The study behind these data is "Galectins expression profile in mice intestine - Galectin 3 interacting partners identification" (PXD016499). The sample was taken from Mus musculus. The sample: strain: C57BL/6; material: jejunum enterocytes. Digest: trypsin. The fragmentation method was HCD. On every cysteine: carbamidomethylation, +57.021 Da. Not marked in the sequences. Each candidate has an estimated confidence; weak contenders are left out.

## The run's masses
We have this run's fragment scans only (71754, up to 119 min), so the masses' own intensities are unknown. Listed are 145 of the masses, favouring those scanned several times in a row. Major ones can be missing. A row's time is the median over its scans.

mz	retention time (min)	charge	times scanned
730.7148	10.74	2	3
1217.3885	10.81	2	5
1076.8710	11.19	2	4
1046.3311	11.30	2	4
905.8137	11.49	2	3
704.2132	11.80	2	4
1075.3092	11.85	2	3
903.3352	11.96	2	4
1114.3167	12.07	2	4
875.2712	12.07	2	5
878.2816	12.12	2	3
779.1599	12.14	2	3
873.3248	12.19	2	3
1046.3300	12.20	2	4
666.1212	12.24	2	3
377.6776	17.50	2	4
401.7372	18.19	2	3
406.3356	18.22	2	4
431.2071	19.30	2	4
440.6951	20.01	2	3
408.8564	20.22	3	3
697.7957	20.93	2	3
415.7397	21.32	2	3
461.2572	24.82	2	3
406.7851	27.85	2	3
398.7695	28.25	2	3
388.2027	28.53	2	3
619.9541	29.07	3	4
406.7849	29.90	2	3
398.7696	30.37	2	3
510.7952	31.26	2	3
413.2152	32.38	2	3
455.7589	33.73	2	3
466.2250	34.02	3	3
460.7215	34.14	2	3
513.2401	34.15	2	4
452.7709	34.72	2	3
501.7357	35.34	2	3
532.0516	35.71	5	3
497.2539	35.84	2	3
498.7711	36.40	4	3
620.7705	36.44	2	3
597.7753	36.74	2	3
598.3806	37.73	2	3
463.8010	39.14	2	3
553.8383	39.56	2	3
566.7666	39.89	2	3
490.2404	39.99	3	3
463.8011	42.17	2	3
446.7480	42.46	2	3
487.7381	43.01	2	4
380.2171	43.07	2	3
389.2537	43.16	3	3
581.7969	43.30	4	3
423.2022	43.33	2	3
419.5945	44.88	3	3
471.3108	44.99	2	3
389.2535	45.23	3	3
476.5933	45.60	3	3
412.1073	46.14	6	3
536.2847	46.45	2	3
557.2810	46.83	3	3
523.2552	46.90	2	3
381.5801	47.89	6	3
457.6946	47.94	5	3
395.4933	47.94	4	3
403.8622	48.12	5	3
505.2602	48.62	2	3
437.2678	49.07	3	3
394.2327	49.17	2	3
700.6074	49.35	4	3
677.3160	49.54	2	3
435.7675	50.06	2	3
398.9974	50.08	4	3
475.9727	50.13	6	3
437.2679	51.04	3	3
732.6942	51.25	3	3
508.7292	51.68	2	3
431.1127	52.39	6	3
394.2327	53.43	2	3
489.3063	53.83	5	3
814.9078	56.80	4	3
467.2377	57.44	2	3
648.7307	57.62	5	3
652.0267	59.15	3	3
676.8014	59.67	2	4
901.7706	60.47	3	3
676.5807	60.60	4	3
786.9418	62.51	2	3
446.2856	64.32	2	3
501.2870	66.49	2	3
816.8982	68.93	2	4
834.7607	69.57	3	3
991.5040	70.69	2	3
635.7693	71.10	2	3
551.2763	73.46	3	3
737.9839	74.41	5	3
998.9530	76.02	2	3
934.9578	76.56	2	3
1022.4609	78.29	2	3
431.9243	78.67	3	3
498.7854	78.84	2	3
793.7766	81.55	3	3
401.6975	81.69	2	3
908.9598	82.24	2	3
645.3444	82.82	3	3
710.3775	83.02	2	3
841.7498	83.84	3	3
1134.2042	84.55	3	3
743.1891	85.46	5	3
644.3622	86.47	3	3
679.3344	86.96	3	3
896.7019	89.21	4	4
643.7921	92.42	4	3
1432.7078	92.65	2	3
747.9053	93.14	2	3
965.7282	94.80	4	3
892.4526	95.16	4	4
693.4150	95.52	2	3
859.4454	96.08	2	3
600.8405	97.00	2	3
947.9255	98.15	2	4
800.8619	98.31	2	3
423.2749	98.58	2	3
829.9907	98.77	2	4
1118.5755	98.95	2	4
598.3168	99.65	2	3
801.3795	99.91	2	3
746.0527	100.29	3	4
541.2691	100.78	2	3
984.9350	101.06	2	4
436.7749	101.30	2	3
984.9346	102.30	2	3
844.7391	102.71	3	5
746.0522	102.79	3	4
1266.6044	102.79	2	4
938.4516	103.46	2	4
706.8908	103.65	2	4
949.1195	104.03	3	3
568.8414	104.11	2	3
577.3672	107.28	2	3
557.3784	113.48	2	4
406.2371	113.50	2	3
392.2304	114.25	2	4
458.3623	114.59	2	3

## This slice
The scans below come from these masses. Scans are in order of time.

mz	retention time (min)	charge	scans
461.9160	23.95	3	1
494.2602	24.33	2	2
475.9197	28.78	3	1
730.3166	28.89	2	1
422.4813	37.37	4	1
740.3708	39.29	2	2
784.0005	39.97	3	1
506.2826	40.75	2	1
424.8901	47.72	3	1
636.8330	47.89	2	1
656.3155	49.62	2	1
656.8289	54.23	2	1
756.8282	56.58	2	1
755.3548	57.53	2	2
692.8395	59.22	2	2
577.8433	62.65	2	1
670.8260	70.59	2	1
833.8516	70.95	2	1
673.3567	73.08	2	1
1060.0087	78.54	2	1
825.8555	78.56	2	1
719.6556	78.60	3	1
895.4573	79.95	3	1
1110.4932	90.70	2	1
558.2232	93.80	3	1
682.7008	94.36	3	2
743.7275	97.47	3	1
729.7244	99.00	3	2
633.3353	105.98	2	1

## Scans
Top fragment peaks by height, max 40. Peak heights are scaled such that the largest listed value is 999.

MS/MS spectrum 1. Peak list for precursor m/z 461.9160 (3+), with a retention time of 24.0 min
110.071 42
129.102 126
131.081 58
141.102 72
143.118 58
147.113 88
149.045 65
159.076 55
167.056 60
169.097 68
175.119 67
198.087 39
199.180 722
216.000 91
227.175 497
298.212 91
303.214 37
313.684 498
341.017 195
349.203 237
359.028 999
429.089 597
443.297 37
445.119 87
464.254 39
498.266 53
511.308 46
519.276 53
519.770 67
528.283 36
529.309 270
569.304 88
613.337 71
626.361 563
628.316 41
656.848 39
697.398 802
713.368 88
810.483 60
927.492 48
Fragment ions: 147.113 y1; 303.214 y2; 511.308 y4; 713.368 y6; 927.492 y8; 464.254 y8^2; 528.283 y9^2; 613.337 y11^2; 656.848 y12^2; 159.076 b2; 129.102 y1-H2O; 519.276 y9-H2O^2; 519.770 y9-NH3^2; 198.087 b3-H2O; 131.081 a2; 110.071 H immonium
Assignment: ASGLQTLSDAHRK [90%]

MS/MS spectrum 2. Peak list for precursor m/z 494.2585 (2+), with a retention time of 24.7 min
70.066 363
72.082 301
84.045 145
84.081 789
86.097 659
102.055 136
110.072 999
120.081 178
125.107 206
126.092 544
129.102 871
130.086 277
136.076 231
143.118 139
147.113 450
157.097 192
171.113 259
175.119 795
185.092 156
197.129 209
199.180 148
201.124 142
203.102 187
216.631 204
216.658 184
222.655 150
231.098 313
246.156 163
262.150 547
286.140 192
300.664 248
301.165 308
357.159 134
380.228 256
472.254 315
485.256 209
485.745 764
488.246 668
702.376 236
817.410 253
Fragment ions: 175.119 y1; 262.150 y2; 488.246 y4; 301.165 y5^2; 702.376 y6; 817.410 y7; 171.113 b1; 286.140 b2; 143.118 a1; 485.256 precursor-H2O^2; 485.745 precursor-NH3^2; 70.066 P immonium; 84.045 E-H2O immonium; 84.081 K-NH3 immonium; 86.097 L/I immonium; 102.055 E immonium
Assignment: (ac)-KDTLPESR [85%]

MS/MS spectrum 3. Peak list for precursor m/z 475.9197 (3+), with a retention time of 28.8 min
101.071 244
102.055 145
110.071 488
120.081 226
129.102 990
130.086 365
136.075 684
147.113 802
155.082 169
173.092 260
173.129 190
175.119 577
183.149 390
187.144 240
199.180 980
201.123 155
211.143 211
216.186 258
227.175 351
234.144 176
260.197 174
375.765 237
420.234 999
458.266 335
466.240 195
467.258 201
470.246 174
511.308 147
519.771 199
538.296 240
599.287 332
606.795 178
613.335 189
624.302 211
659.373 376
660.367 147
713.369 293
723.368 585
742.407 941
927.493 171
Fragment ions: 147.113 y1; 511.308 y4; 927.493 y8; 613.335 y11^2; 713.369 b7; 129.102 y1-H2O; 130.086 y1-NH3; 519.771 y9-NH3^2; 173.092 a2; 470.246 precursor-NH3^3; 101.071 Q immonium; 110.071 H immonium
Assignment: (ac)-ASGLQTLSDAHRK [35%]

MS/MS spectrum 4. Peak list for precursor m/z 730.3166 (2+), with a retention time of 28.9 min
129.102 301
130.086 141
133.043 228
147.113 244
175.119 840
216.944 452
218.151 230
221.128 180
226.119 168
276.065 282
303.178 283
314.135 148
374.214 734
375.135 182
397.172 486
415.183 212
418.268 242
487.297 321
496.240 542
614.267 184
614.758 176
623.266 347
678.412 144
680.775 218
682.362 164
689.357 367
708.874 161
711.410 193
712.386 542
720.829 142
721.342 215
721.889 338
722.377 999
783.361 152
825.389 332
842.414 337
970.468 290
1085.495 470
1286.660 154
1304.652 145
Fragment ions: 175.119 y1; 303.178 y2; 374.214 y3; 487.297 y4; 689.357 y6; 842.414 y7; 970.468 y8; 1085.495 y9; 623.266 y10^2; 680.775 y11^2; 375.135 b3; 825.389 y7-NH3; 614.267 y10-H2O^2; 614.758 y10-NH3^2; 276.065 internal-DC; 133.043 C(cam) immonium
Assignment: VDCDQH(ox)SDIAQR [90%]

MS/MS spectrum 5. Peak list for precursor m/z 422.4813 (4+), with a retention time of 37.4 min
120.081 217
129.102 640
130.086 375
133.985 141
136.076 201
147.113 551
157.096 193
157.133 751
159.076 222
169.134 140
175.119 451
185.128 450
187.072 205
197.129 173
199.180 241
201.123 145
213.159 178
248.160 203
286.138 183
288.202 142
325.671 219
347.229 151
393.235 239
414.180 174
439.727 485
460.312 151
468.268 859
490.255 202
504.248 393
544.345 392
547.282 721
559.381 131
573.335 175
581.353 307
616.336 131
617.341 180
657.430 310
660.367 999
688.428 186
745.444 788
Fragment ions: 175.119 y1; 468.268 y4; 581.353 y5; 393.235 b3; 325.671 b5^2; 439.727 b7^2; 504.248 b8^2; 120.081 b2-NH3^2
Assignment: RVHQEIDEVIGHVR [99%]

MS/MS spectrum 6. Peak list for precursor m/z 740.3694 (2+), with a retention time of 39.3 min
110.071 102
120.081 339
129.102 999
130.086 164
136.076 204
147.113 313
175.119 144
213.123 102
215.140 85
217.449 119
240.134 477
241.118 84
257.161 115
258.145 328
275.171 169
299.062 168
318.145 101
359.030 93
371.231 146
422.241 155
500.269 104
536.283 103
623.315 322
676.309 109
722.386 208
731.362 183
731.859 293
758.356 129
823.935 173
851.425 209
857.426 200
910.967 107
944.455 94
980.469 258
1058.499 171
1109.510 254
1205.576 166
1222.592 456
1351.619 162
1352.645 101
Fragment ions: 147.113 y1; 275.171 y2; 422.241 y3; 536.283 y4; 623.315 y5; 722.386 y6; 851.425 y7; 980.469 y8; 1109.510 y9; 1222.592 y10; 258.145 b2; 371.231 b3; 500.269 b4; 758.356 b6; 857.426 b7; 944.455 b8; 1058.499 b9; 1205.576 b10; 129.102 y1-H2O; 130.086 y1-NH3; 257.161 y2-H2O; 240.134 b2-H2O; 241.118 b2-NH3; 731.362 precursor-H2O^2; 731.859 precursor-NH3^2; 120.081 F immonium
Assignment: KELEEEVSNFQK [99%]

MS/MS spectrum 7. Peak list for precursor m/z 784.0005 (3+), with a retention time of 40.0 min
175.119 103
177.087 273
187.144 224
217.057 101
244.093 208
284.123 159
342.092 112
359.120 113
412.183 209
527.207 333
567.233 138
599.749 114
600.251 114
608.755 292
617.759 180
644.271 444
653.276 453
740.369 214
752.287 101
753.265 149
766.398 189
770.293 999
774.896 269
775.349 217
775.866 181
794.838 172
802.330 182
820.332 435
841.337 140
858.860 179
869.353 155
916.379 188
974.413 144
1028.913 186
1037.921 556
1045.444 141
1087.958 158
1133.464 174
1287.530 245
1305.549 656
Fragment ions: 177.087 y2; 1045.444 y10; 820.332 b7; 1133.464 b10; 567.233 b10^2; 617.759 b11^2; 1305.549 b12; 653.276 b12^2; 794.838 b15^2; 858.860 b16^2; 916.379 b17^2; 1037.921 b19^2; 802.330 b7-H2O; 608.755 b11-H2O^2; 1287.530 b12-H2O; 644.271 b12-H2O^2; 1028.913 b19-H2O^2; 244.093 internal-QD; 284.123 internal-PGE; 359.120 internal-DQD; 412.183 internal-PGEQ; 527.207 internal-PGEQD
Assignment: EFHHGPDPTDTAPGEQDQDVAS [90%]

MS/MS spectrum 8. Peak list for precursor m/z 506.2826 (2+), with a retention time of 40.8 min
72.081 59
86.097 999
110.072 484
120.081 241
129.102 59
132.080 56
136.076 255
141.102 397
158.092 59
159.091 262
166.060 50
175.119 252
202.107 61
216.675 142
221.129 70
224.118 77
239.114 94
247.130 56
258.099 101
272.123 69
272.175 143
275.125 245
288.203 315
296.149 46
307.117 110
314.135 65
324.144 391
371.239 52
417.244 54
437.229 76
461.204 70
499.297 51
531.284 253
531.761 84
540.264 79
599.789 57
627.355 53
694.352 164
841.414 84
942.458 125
Fragment ions: 175.119 y1; 371.239 y3; 499.297 y4; 627.355 y5; 272.123 b3; 158.092 y1-NH3; 72.081 V immonium; 86.097 L/I immonium
Assignment: DGVLQQPVR [99%]

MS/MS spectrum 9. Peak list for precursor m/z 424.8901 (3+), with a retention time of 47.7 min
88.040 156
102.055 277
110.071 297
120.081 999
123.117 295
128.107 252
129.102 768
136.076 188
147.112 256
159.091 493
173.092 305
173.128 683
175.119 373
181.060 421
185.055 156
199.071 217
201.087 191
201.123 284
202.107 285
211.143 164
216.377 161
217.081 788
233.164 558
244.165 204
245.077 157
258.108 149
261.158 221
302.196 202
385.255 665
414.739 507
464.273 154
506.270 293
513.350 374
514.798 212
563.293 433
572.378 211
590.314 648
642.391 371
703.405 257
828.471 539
Fragment ions: 175.119 y1; 385.255 y3; 513.350 y4; 642.391 y5; 828.471 y6; 414.739 y6^2; 464.273 y7^2; 514.798 y8^2; 245.077 b2; 88.040 a1; 217.081 a2; 102.055 E immonium; 159.091 W immonium
Assignment: DETVWEKPLR [99%]

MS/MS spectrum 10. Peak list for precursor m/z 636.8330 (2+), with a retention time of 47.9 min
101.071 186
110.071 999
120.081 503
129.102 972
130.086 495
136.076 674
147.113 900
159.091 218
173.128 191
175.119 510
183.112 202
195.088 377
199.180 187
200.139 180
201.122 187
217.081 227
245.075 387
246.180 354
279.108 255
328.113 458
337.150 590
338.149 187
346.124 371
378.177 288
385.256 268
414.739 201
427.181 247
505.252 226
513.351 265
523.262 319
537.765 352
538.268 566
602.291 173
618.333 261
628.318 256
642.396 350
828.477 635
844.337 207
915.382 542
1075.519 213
The same neutral mass as scan 9, in a different charge state and at about the same time. The peaks in common include scan 9's b2, y1, y3, y4, y5, y6 and y6^2.
Fragment ions: 175.119 y1; 385.256 y3; 513.351 y4; 642.396 y5; 828.477 y6; 414.739 y6^2; 245.075 b2; 346.124 b3; 328.113 b3-H2O; 427.181 b4-H2O; 217.081 a2; 628.318 precursor-NH3^2; 159.091 W immonium
Assignment: DETVWEKPLR [99%]

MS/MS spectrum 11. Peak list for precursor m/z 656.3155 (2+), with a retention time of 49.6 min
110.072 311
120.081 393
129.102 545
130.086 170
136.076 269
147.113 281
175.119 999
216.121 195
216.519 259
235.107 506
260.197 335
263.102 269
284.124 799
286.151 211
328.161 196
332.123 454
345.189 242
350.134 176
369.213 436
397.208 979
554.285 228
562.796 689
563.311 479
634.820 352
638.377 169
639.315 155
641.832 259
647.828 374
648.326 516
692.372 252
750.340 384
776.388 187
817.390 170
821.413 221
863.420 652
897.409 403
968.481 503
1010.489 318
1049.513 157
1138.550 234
Fragment ions: 175.119 y1; 648.326 y6; 776.388 y7; 863.420 y8; 1049.513 y10; 263.102 b2; 350.134 b3; 332.123 b3-H2O; 235.107 a2; 120.081 F immonium
Assignment: DFSVSQAEVSSR [99%]

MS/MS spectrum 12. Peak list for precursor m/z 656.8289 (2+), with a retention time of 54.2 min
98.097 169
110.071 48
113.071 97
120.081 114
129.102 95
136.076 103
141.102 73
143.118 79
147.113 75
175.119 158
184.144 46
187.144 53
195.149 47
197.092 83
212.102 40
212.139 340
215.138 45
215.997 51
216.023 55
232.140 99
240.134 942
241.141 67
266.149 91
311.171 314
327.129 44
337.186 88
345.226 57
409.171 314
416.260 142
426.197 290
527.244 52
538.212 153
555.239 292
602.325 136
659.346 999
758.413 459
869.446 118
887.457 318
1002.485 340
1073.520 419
Fragment ions: 175.119 y1; 232.140 y2; 345.226 y3; 416.260 y4; 602.325 y6; 659.346 y7; 758.413 y8; 887.457 y9; 1002.485 y10; 311.171 b3; 426.197 b4; 555.239 b5; 869.446 y9-H2O; 197.092 b2-NH3; 409.171 b4-NH3; 538.212 b5-NH3; 527.244 a5; 212.102 internal-NP; 327.129 internal-NPD
Assignment: VNPDEVGGEALGR [98%]

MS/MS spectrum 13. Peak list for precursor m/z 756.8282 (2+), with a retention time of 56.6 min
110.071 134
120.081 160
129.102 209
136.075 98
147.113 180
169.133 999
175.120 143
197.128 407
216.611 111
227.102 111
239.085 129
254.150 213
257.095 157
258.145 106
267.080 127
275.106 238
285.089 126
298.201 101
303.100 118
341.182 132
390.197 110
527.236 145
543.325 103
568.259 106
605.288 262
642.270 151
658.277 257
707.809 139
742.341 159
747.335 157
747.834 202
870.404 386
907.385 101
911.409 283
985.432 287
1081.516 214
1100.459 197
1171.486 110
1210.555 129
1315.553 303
Fragment ions: 147.113 y1; 568.259 y4; 911.409 y7; 1081.516 y9; 1210.555 y10; 303.100 b2; 129.102 y1-H2O; 258.145 y2-H2O; 285.089 b2-H2O; 275.106 a2; 136.075 Y immonium
Assignment: (+26)-EM(ox)EGLSQQYEEK [35%]

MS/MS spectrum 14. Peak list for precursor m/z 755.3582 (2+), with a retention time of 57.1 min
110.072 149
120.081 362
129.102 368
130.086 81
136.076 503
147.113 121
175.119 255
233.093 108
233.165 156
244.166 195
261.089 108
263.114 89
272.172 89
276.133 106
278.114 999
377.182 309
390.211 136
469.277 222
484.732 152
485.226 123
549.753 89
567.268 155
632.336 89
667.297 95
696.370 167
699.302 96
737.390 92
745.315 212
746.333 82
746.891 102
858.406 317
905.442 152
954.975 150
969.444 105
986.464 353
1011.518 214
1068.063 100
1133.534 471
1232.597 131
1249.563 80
Fragment ions: 175.119 y1; 390.211 y3; 858.406 y7; 986.464 y8; 1133.534 y9; 567.268 y9^2; 1232.597 y10; 278.114 b2; 377.182 b3; 969.444 y8-NH3; 484.732 y8-H2O^2; 485.226 y8-NH3^2; 261.089 b2-NH3; 276.133 internal-FQ; 110.072 H immonium; 120.081 F immonium; 136.076 Y immonium
Assignment: YNVFQIH(ox)SDSQR [70%]

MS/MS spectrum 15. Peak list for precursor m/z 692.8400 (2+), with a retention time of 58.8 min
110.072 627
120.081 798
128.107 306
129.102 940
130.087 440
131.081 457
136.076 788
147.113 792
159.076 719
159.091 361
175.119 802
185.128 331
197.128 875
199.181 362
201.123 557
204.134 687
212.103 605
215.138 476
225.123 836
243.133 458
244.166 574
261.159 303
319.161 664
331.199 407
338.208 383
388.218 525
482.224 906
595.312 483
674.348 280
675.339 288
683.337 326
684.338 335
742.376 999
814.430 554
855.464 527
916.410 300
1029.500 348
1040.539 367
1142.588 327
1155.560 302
Fragment ions: 147.113 y1; 204.134 y2; 319.161 y3; 482.224 y4; 595.312 y5; 742.376 y6; 855.464 y7; 1040.539 y9; 1155.560 y10; 159.076 b2; 129.102 y1-H2O; 130.087 y1-NH3; 212.103 b3-H2O; 131.081 a2; 261.159 internal-IF; 120.081 F immonium; 136.076 Y immonium
Assignment: ASADGQIFIYDGK [99%]

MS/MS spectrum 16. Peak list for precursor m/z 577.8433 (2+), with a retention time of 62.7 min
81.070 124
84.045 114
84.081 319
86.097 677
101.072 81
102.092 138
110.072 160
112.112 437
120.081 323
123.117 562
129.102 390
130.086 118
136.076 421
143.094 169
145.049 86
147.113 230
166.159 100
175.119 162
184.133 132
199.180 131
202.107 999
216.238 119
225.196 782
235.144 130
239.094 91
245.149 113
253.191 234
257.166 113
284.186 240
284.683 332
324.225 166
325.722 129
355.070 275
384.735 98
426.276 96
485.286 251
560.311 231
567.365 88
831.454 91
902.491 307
Fragment ions: 147.113 y1; 831.454 y7; 902.491 y8; 253.191 b2; 324.225 b3; 129.102 y1-H2O; 130.086 y1-NH3; 112.112 a1; 225.196 a2; 84.081 K-NH3 immonium; 86.097 L/I immonium
Assignment: (+26)-IIAVDINKDK [35%]

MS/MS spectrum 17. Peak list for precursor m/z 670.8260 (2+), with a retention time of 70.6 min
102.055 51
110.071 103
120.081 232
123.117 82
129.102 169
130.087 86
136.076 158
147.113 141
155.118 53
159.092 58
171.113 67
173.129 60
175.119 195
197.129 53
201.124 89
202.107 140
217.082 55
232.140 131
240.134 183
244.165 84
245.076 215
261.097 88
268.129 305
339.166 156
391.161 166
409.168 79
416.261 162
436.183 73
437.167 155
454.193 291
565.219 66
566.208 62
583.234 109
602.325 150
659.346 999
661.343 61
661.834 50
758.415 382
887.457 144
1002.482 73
Against scan 12, this peptide measures about 27.99 Da heavier. Shared peaks include scan 12's y1, y2, y4, y6, y7, y8, y9 and y10. Moved by the same mass: that scan's b3 to 339.166, b4 to 454.193, b5 to 583.234.
Fragment ions: 175.119 y1; 232.140 y2; 416.261 y4; 602.325 y6; 659.346 y7; 758.415 y8; 887.457 y9; 1002.482 y10; 339.166 b3; 454.193 b4; 583.234 b5; 436.183 b4-H2O; 437.167 b4-NH3; 565.219 b5-H2O; 566.208 b5-NH3; 171.113 internal-LG; 217.082 internal-DE-CO; 245.076 internal-DE; 102.055 E immonium
Assignment: (fo)-VNPDEVGGEALGR [90%]

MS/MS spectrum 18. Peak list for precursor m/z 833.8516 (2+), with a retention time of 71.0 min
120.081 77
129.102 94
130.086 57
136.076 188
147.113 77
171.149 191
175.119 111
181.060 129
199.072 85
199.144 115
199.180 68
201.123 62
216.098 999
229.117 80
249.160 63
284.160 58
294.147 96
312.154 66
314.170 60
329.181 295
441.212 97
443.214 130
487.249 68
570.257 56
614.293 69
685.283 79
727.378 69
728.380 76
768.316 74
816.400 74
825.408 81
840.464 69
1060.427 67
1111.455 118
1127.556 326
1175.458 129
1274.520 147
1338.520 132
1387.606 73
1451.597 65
Fragment ions: 147.113 y1; 294.147 y2; 441.212 y3; 570.257 y4; 685.283 y5; 1060.427 y8; 1175.458 y9; 1338.520 y10; 1451.597 y11; 216.098 b2; 329.181 b3; 129.102 y1-H2O; 130.086 y1-NH3; 768.316 y6-CH4SO; 1111.455 y9-CH4SO; 1274.520 y10-CH4SO; 1387.606 y11-CH4SO; 199.072 b2-NH3; 312.154 b3-NH3; 201.123 internal-DL-CO; 229.117 internal-DL; 120.081 F immonium; 136.076 Y immonium
Assignment: SQLYDDLM(ox)DEFM(ox)K [99%]

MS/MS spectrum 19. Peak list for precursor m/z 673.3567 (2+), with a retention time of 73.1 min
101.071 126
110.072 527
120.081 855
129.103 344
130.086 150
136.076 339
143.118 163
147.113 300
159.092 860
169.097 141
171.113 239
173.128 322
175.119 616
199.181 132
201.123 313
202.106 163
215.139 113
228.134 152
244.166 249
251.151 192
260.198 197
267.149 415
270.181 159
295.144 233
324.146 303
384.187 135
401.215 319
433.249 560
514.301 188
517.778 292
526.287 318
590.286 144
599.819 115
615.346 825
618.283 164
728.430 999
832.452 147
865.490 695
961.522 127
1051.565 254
Fragment ions: 175.119 y1; 401.215 y3; 514.301 y4; 615.346 y5; 728.430 y6; 865.490 y7; 433.249 y7^2; 1051.565 y8; 526.287 y8^2; 599.819 y9^2; 295.144 b2; 618.283 b4; 384.187 y3-NH3; 517.778 y8-NH3^2; 267.149 a2; 590.286 a4; 215.139 internal-LT; 251.151 internal-HL; 324.146 internal-WH; 110.072 H immonium; 120.081 F immonium; 159.092 W immonium
Assignment: FFWHLTLPER [99%]

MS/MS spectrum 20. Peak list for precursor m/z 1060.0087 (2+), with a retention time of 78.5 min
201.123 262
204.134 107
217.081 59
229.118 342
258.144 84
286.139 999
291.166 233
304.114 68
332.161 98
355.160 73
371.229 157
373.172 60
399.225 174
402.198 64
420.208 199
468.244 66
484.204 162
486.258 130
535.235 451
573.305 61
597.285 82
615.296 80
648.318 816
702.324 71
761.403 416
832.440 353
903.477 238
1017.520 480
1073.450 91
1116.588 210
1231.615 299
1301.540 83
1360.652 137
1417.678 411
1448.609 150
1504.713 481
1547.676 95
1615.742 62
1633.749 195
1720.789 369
Fragment ions: 204.134 y2; 291.166 y3; 420.208 y4; 535.235 y5; 648.318 y6; 761.403 y7; 832.440 y8; 903.477 y9; 1017.520 y10; 1116.588 y11; 1231.615 y12; 1360.652 y13; 1417.678 y14; 1504.713 y15; 1633.749 y16; 1720.789 y17; 229.118 b2; 286.139 b3; 399.225 b4; 486.258 b5; 615.296 b6; 702.324 b7; 402.198 y4-H2O; 1615.742 y16-H2O; 468.244 b5-H2O; 597.285 b6-H2O; 201.123 a2; 258.144 a3; 371.229 a4; 217.081 internal-SE; 304.114 internal-SES
Assignment: DLGLSESGEDVNAAILDESGK [99%]

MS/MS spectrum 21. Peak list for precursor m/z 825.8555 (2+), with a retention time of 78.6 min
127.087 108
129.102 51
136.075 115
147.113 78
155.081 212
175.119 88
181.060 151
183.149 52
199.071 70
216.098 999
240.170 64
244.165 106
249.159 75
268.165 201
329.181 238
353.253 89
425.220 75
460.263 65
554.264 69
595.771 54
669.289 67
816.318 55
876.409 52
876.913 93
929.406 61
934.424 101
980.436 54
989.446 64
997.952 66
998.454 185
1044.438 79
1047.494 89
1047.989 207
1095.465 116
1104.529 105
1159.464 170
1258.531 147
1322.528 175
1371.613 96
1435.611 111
Compared with scan 18, this peptide measures about 15.99 Da lighter. Shared peaks include scan 18's b2, b3 and y1. Moved by the same mass: that scan's y3 to 425.220, y4 to 554.264, y5 to 669.289, y8 to 1044.438, y9 to 1159.464.
Fragment ions: 147.113 y1; 425.220 y3; 554.264 y4; 669.289 y5; 816.318 y6; 929.406 y7; 1044.438 y8; 1159.464 y9; 1322.528 y10; 1435.611 y11; 216.098 b2; 329.181 b3; 129.102 y1-H2O; 980.436 y8-CH4SO; 1095.465 y9-CH4SO; 1258.531 y10-CH4SO; 1371.613 y11-CH4SO; 199.071 b2-NH3; 136.075 Y immonium
Assignment: SQLYDDLM(ox)DEFMK [99%]

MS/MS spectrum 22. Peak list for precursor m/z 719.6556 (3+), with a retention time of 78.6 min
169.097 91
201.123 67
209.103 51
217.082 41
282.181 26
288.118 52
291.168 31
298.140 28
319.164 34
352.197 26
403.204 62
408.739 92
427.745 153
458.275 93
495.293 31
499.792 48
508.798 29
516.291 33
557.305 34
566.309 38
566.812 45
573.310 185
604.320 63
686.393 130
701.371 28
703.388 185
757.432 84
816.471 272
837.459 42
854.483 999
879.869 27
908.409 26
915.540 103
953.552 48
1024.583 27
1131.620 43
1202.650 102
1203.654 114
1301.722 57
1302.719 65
Fragment ions: none made
Assignment: no peptide assigned

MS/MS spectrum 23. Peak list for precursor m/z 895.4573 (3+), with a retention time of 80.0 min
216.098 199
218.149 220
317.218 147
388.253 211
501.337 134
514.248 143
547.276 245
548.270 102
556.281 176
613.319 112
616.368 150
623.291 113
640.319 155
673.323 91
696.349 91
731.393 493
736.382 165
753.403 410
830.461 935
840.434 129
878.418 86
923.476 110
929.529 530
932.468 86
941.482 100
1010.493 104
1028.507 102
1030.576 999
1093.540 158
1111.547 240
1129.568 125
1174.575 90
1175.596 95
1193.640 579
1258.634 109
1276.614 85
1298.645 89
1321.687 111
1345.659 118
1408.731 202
Fragment ions: 218.149 y2; 317.218 y3; 388.253 y4; 501.337 y5; 616.368 y6; 731.393 y7; 830.461 y8; 929.529 y9; 1030.576 y10; 1193.640 y11; 1321.687 y12; 1408.731 y13; 640.319 b5; 753.403 b6; 840.434 b7; 941.482 b8; 1028.507 b9; 1129.568 b10; 878.418 b15^2; 696.349 y13-NH3^2; 623.291 b5-NH3; 736.382 b6-NH3; 923.476 b8-H2O; 1111.547 b10-H2O; 556.281 b10-H2O^2; 1345.659 b12-H2O; 673.323 b12-H2O^2; 216.098 internal-SQ
Assignment: QIHNFISTSTFSQYTVVDDIAVAK [98%]

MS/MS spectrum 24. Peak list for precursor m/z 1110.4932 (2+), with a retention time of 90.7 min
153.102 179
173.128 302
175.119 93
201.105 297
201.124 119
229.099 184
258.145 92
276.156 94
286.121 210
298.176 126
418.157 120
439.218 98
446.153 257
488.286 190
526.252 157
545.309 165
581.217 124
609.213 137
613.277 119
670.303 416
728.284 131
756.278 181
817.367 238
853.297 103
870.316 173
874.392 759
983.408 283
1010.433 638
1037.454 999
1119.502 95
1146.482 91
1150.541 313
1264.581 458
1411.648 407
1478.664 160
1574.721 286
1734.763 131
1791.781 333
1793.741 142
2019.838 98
Fragment ions: 276.156 y2; 439.218 y3; 526.252 y4; 613.277 y5; 670.303 y6; 817.367 y7; 874.392 y8; 1037.454 y9; 1150.541 y10; 1264.581 y11; 1411.648 y12; 1574.721 y13; 1734.763 y14; 1791.781 y15; 2019.838 y17; 1010.433 y17^2; 201.124 b2; 298.176 b3; 258.145 y2-H2O; 173.128 a2; 201.105 internal-PM-CO; 229.099 internal-PM; 286.121 internal-PMG; 446.153 internal-PMGC; 609.213 internal-PMGCY; 756.278 internal-PMGCYF
Assignment: SLPMGCYFNIYGFGSSYEK [99%]

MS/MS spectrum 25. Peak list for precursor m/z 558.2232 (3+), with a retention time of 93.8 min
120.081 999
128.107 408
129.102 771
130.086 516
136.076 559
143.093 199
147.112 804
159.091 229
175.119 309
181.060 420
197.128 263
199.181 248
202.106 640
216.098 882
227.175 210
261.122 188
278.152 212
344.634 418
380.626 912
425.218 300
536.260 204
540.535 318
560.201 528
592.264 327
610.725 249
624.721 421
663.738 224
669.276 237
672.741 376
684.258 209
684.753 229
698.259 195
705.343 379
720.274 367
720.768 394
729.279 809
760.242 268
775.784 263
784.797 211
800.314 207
Against scan 21, the neutral mass is about 21.95 Da heavier. The peaks in common include scan 21's b2, y1, y3 and y5.
Fragment ions: 147.112 y1; 278.152 y2; 425.218 y3; 669.276 y5; 800.314 y6; 672.741 y10^2; 729.279 y11^2; 216.098 b2; 760.242 b6; 129.102 y1-H2O; 130.086 y1-NH3; 261.122 y2-NH3; 536.260 y4-H2O; 663.738 y10-H2O^2; 720.274 y11-H2O^2; 720.768 y11-NH3^2; 784.797 y12-NH3^2; 120.081 F immonium; 136.076 Y immonium
Assignment: SQLYDDLMDEFMK, carrying a calcium ion in place of two protons (+37.947 Da) at an undetermined site [90%]

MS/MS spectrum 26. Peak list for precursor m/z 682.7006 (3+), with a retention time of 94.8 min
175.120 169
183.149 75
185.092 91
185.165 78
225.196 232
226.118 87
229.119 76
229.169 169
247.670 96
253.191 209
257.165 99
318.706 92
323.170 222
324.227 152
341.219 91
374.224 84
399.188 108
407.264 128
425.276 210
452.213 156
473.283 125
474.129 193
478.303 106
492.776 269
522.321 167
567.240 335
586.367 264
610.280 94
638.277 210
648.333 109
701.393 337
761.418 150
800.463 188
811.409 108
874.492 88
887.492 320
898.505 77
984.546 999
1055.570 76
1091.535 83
Fragment ions: 175.120 y1; 473.283 y4; 586.367 y5; 701.393 y6; 800.463 y7; 887.492 y8; 984.546 y9; 492.776 y9^2; 1055.570 y10; 811.409 y15^2; 253.191 b2; 324.227 b3; 425.276 b4; 522.321 b5; 407.264 b4-H2O; 225.196 a2; 185.092 internal-PS; 226.118 internal-PQ; 229.119 internal-DI; 323.170 internal-PPQ; 399.188 internal-PSVD; 452.213 internal-PPQE; 567.240 internal-PPQED; 638.277 internal-PPQEDA
Assignment: (+26)-ILATPPQEDAPSVDIANIR [85%]

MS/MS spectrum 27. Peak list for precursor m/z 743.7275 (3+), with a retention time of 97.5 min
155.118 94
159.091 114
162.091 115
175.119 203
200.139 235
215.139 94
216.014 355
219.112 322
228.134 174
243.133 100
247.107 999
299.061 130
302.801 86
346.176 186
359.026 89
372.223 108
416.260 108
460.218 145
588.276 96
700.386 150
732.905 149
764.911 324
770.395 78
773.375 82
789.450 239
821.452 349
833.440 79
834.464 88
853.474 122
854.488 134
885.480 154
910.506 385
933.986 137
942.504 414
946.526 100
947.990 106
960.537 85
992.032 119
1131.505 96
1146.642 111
Fragment ions: 175.119 y1; 416.260 y4; 700.386 y12^2; 764.911 y13^2; 821.452 y14^2; 885.480 y15^2; 942.504 y16^2; 992.032 y17^2; 247.107 b2; 346.176 b3; 460.218 b4; 588.276 b5; 789.450 y14-CH4SO^2; 910.506 y16-CH4SO^2; 162.091 a1; 219.112 a2; 215.139 internal-LE-CO; 243.133 internal-LE
Assignment: (+26)-YGVNQLEEM(ox)LRPLVEAGLR [35%]

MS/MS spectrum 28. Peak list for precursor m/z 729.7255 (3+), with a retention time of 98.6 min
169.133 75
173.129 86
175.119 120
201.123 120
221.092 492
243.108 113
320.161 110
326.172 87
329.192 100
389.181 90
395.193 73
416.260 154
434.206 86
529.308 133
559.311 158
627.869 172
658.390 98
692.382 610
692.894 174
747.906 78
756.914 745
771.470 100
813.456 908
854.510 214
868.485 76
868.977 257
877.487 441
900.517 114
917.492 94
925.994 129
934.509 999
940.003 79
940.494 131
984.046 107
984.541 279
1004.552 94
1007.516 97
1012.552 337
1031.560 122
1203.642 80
Fragment ions: 175.119 y1; 416.260 y4; 854.510 y8; 627.869 y11^2; 756.914 y13^2; 813.456 y14^2; 877.487 y15^2; 934.509 y16^2; 984.046 y17^2; 1012.552 y18^2; 221.092 b2; 320.161 b3; 434.206 b4; 747.906 y13-H2O^2; 868.485 y15-H2O^2; 868.977 y15-NH3^2; 925.994 y16-NH3^2; 243.108 internal-NQ
Assignment: YGVNQLEEMLRPLVEAGLR [98%]
Apparently also in the isolation window: TVLIMELINNVAK [z=2] - 201.123 b2; 658.390 y6; 771.470 y7; 900.517 y8; 1031.560 y9

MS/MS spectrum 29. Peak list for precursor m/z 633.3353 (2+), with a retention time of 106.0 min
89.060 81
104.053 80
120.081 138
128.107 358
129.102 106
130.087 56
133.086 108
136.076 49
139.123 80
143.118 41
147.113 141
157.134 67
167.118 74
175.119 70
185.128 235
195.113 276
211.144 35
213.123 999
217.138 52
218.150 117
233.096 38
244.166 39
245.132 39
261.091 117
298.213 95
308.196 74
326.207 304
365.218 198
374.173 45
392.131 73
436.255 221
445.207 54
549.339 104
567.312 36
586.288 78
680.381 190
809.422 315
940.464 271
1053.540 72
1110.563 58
Fragment ions: 147.113 y1; 129.102 y1-H2O; 130.087 y1-NH3; 104.053 M immonium
Assignment: ILTKM(ox)AEMQGK [30%] / ILTKMAEM(ox)QGK [25%]

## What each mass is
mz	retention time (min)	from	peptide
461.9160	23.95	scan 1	ASGLQTLSDAHRK
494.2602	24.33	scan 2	(ac)-KDTLPESR
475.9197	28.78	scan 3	(ac)-ASGLQTLSDAHRK (only a guess)
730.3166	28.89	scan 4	VDCDQH(ox)SDIAQR
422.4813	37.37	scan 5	RVHQEIDEVIGHVR
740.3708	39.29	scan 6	KELEEEVSNFQK
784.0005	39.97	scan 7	EFHHGPDPTDTAPGEQDQDVAS
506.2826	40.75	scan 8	DGVLQQPVR
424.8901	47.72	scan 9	DETVWEKPLR
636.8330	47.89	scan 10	DETVWEKPLR
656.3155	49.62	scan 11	DFSVSQAEVSSR
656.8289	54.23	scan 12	VNPDEVGGEALGR
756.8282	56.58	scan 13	(+26)-EM(ox)EGLSQQYEEK (only a guess)
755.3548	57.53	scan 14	YNVFQIH(ox)SDSQR (uncertain)
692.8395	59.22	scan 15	ASADGQIFIYDGK
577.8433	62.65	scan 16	(+26)-IIAVDINKDK (only a guess)
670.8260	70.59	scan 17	(fo)-VNPDEVGGEALGR
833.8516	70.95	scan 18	SQLYDDLM(ox)DEFM(ox)K
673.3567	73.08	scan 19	FFWHLTLPER
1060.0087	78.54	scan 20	DLGLSESGEDVNAAILDESGK
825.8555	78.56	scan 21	SQLYDDLM(ox)DEFMK
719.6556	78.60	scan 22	unassigned
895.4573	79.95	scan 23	QIHNFISTSTFSQYTVVDDIAVAK
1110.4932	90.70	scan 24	SLPMGCYFNIYGFGSSYEK
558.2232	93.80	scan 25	SQLYDDLMDEFMK with a calcium ion in place of two protons (+37.947 Da); the site is not settled
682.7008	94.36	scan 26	(+26)-ILATPPQEDAPSVDIANIR
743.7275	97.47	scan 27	(+26)-YGVNQLEEM(ox)LRPLVEAGLR (only a guess)
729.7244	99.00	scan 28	YGVNQLEEMLRPLVEAGLR
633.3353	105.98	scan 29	ILTKM(ox)AEMQGK (only a guess)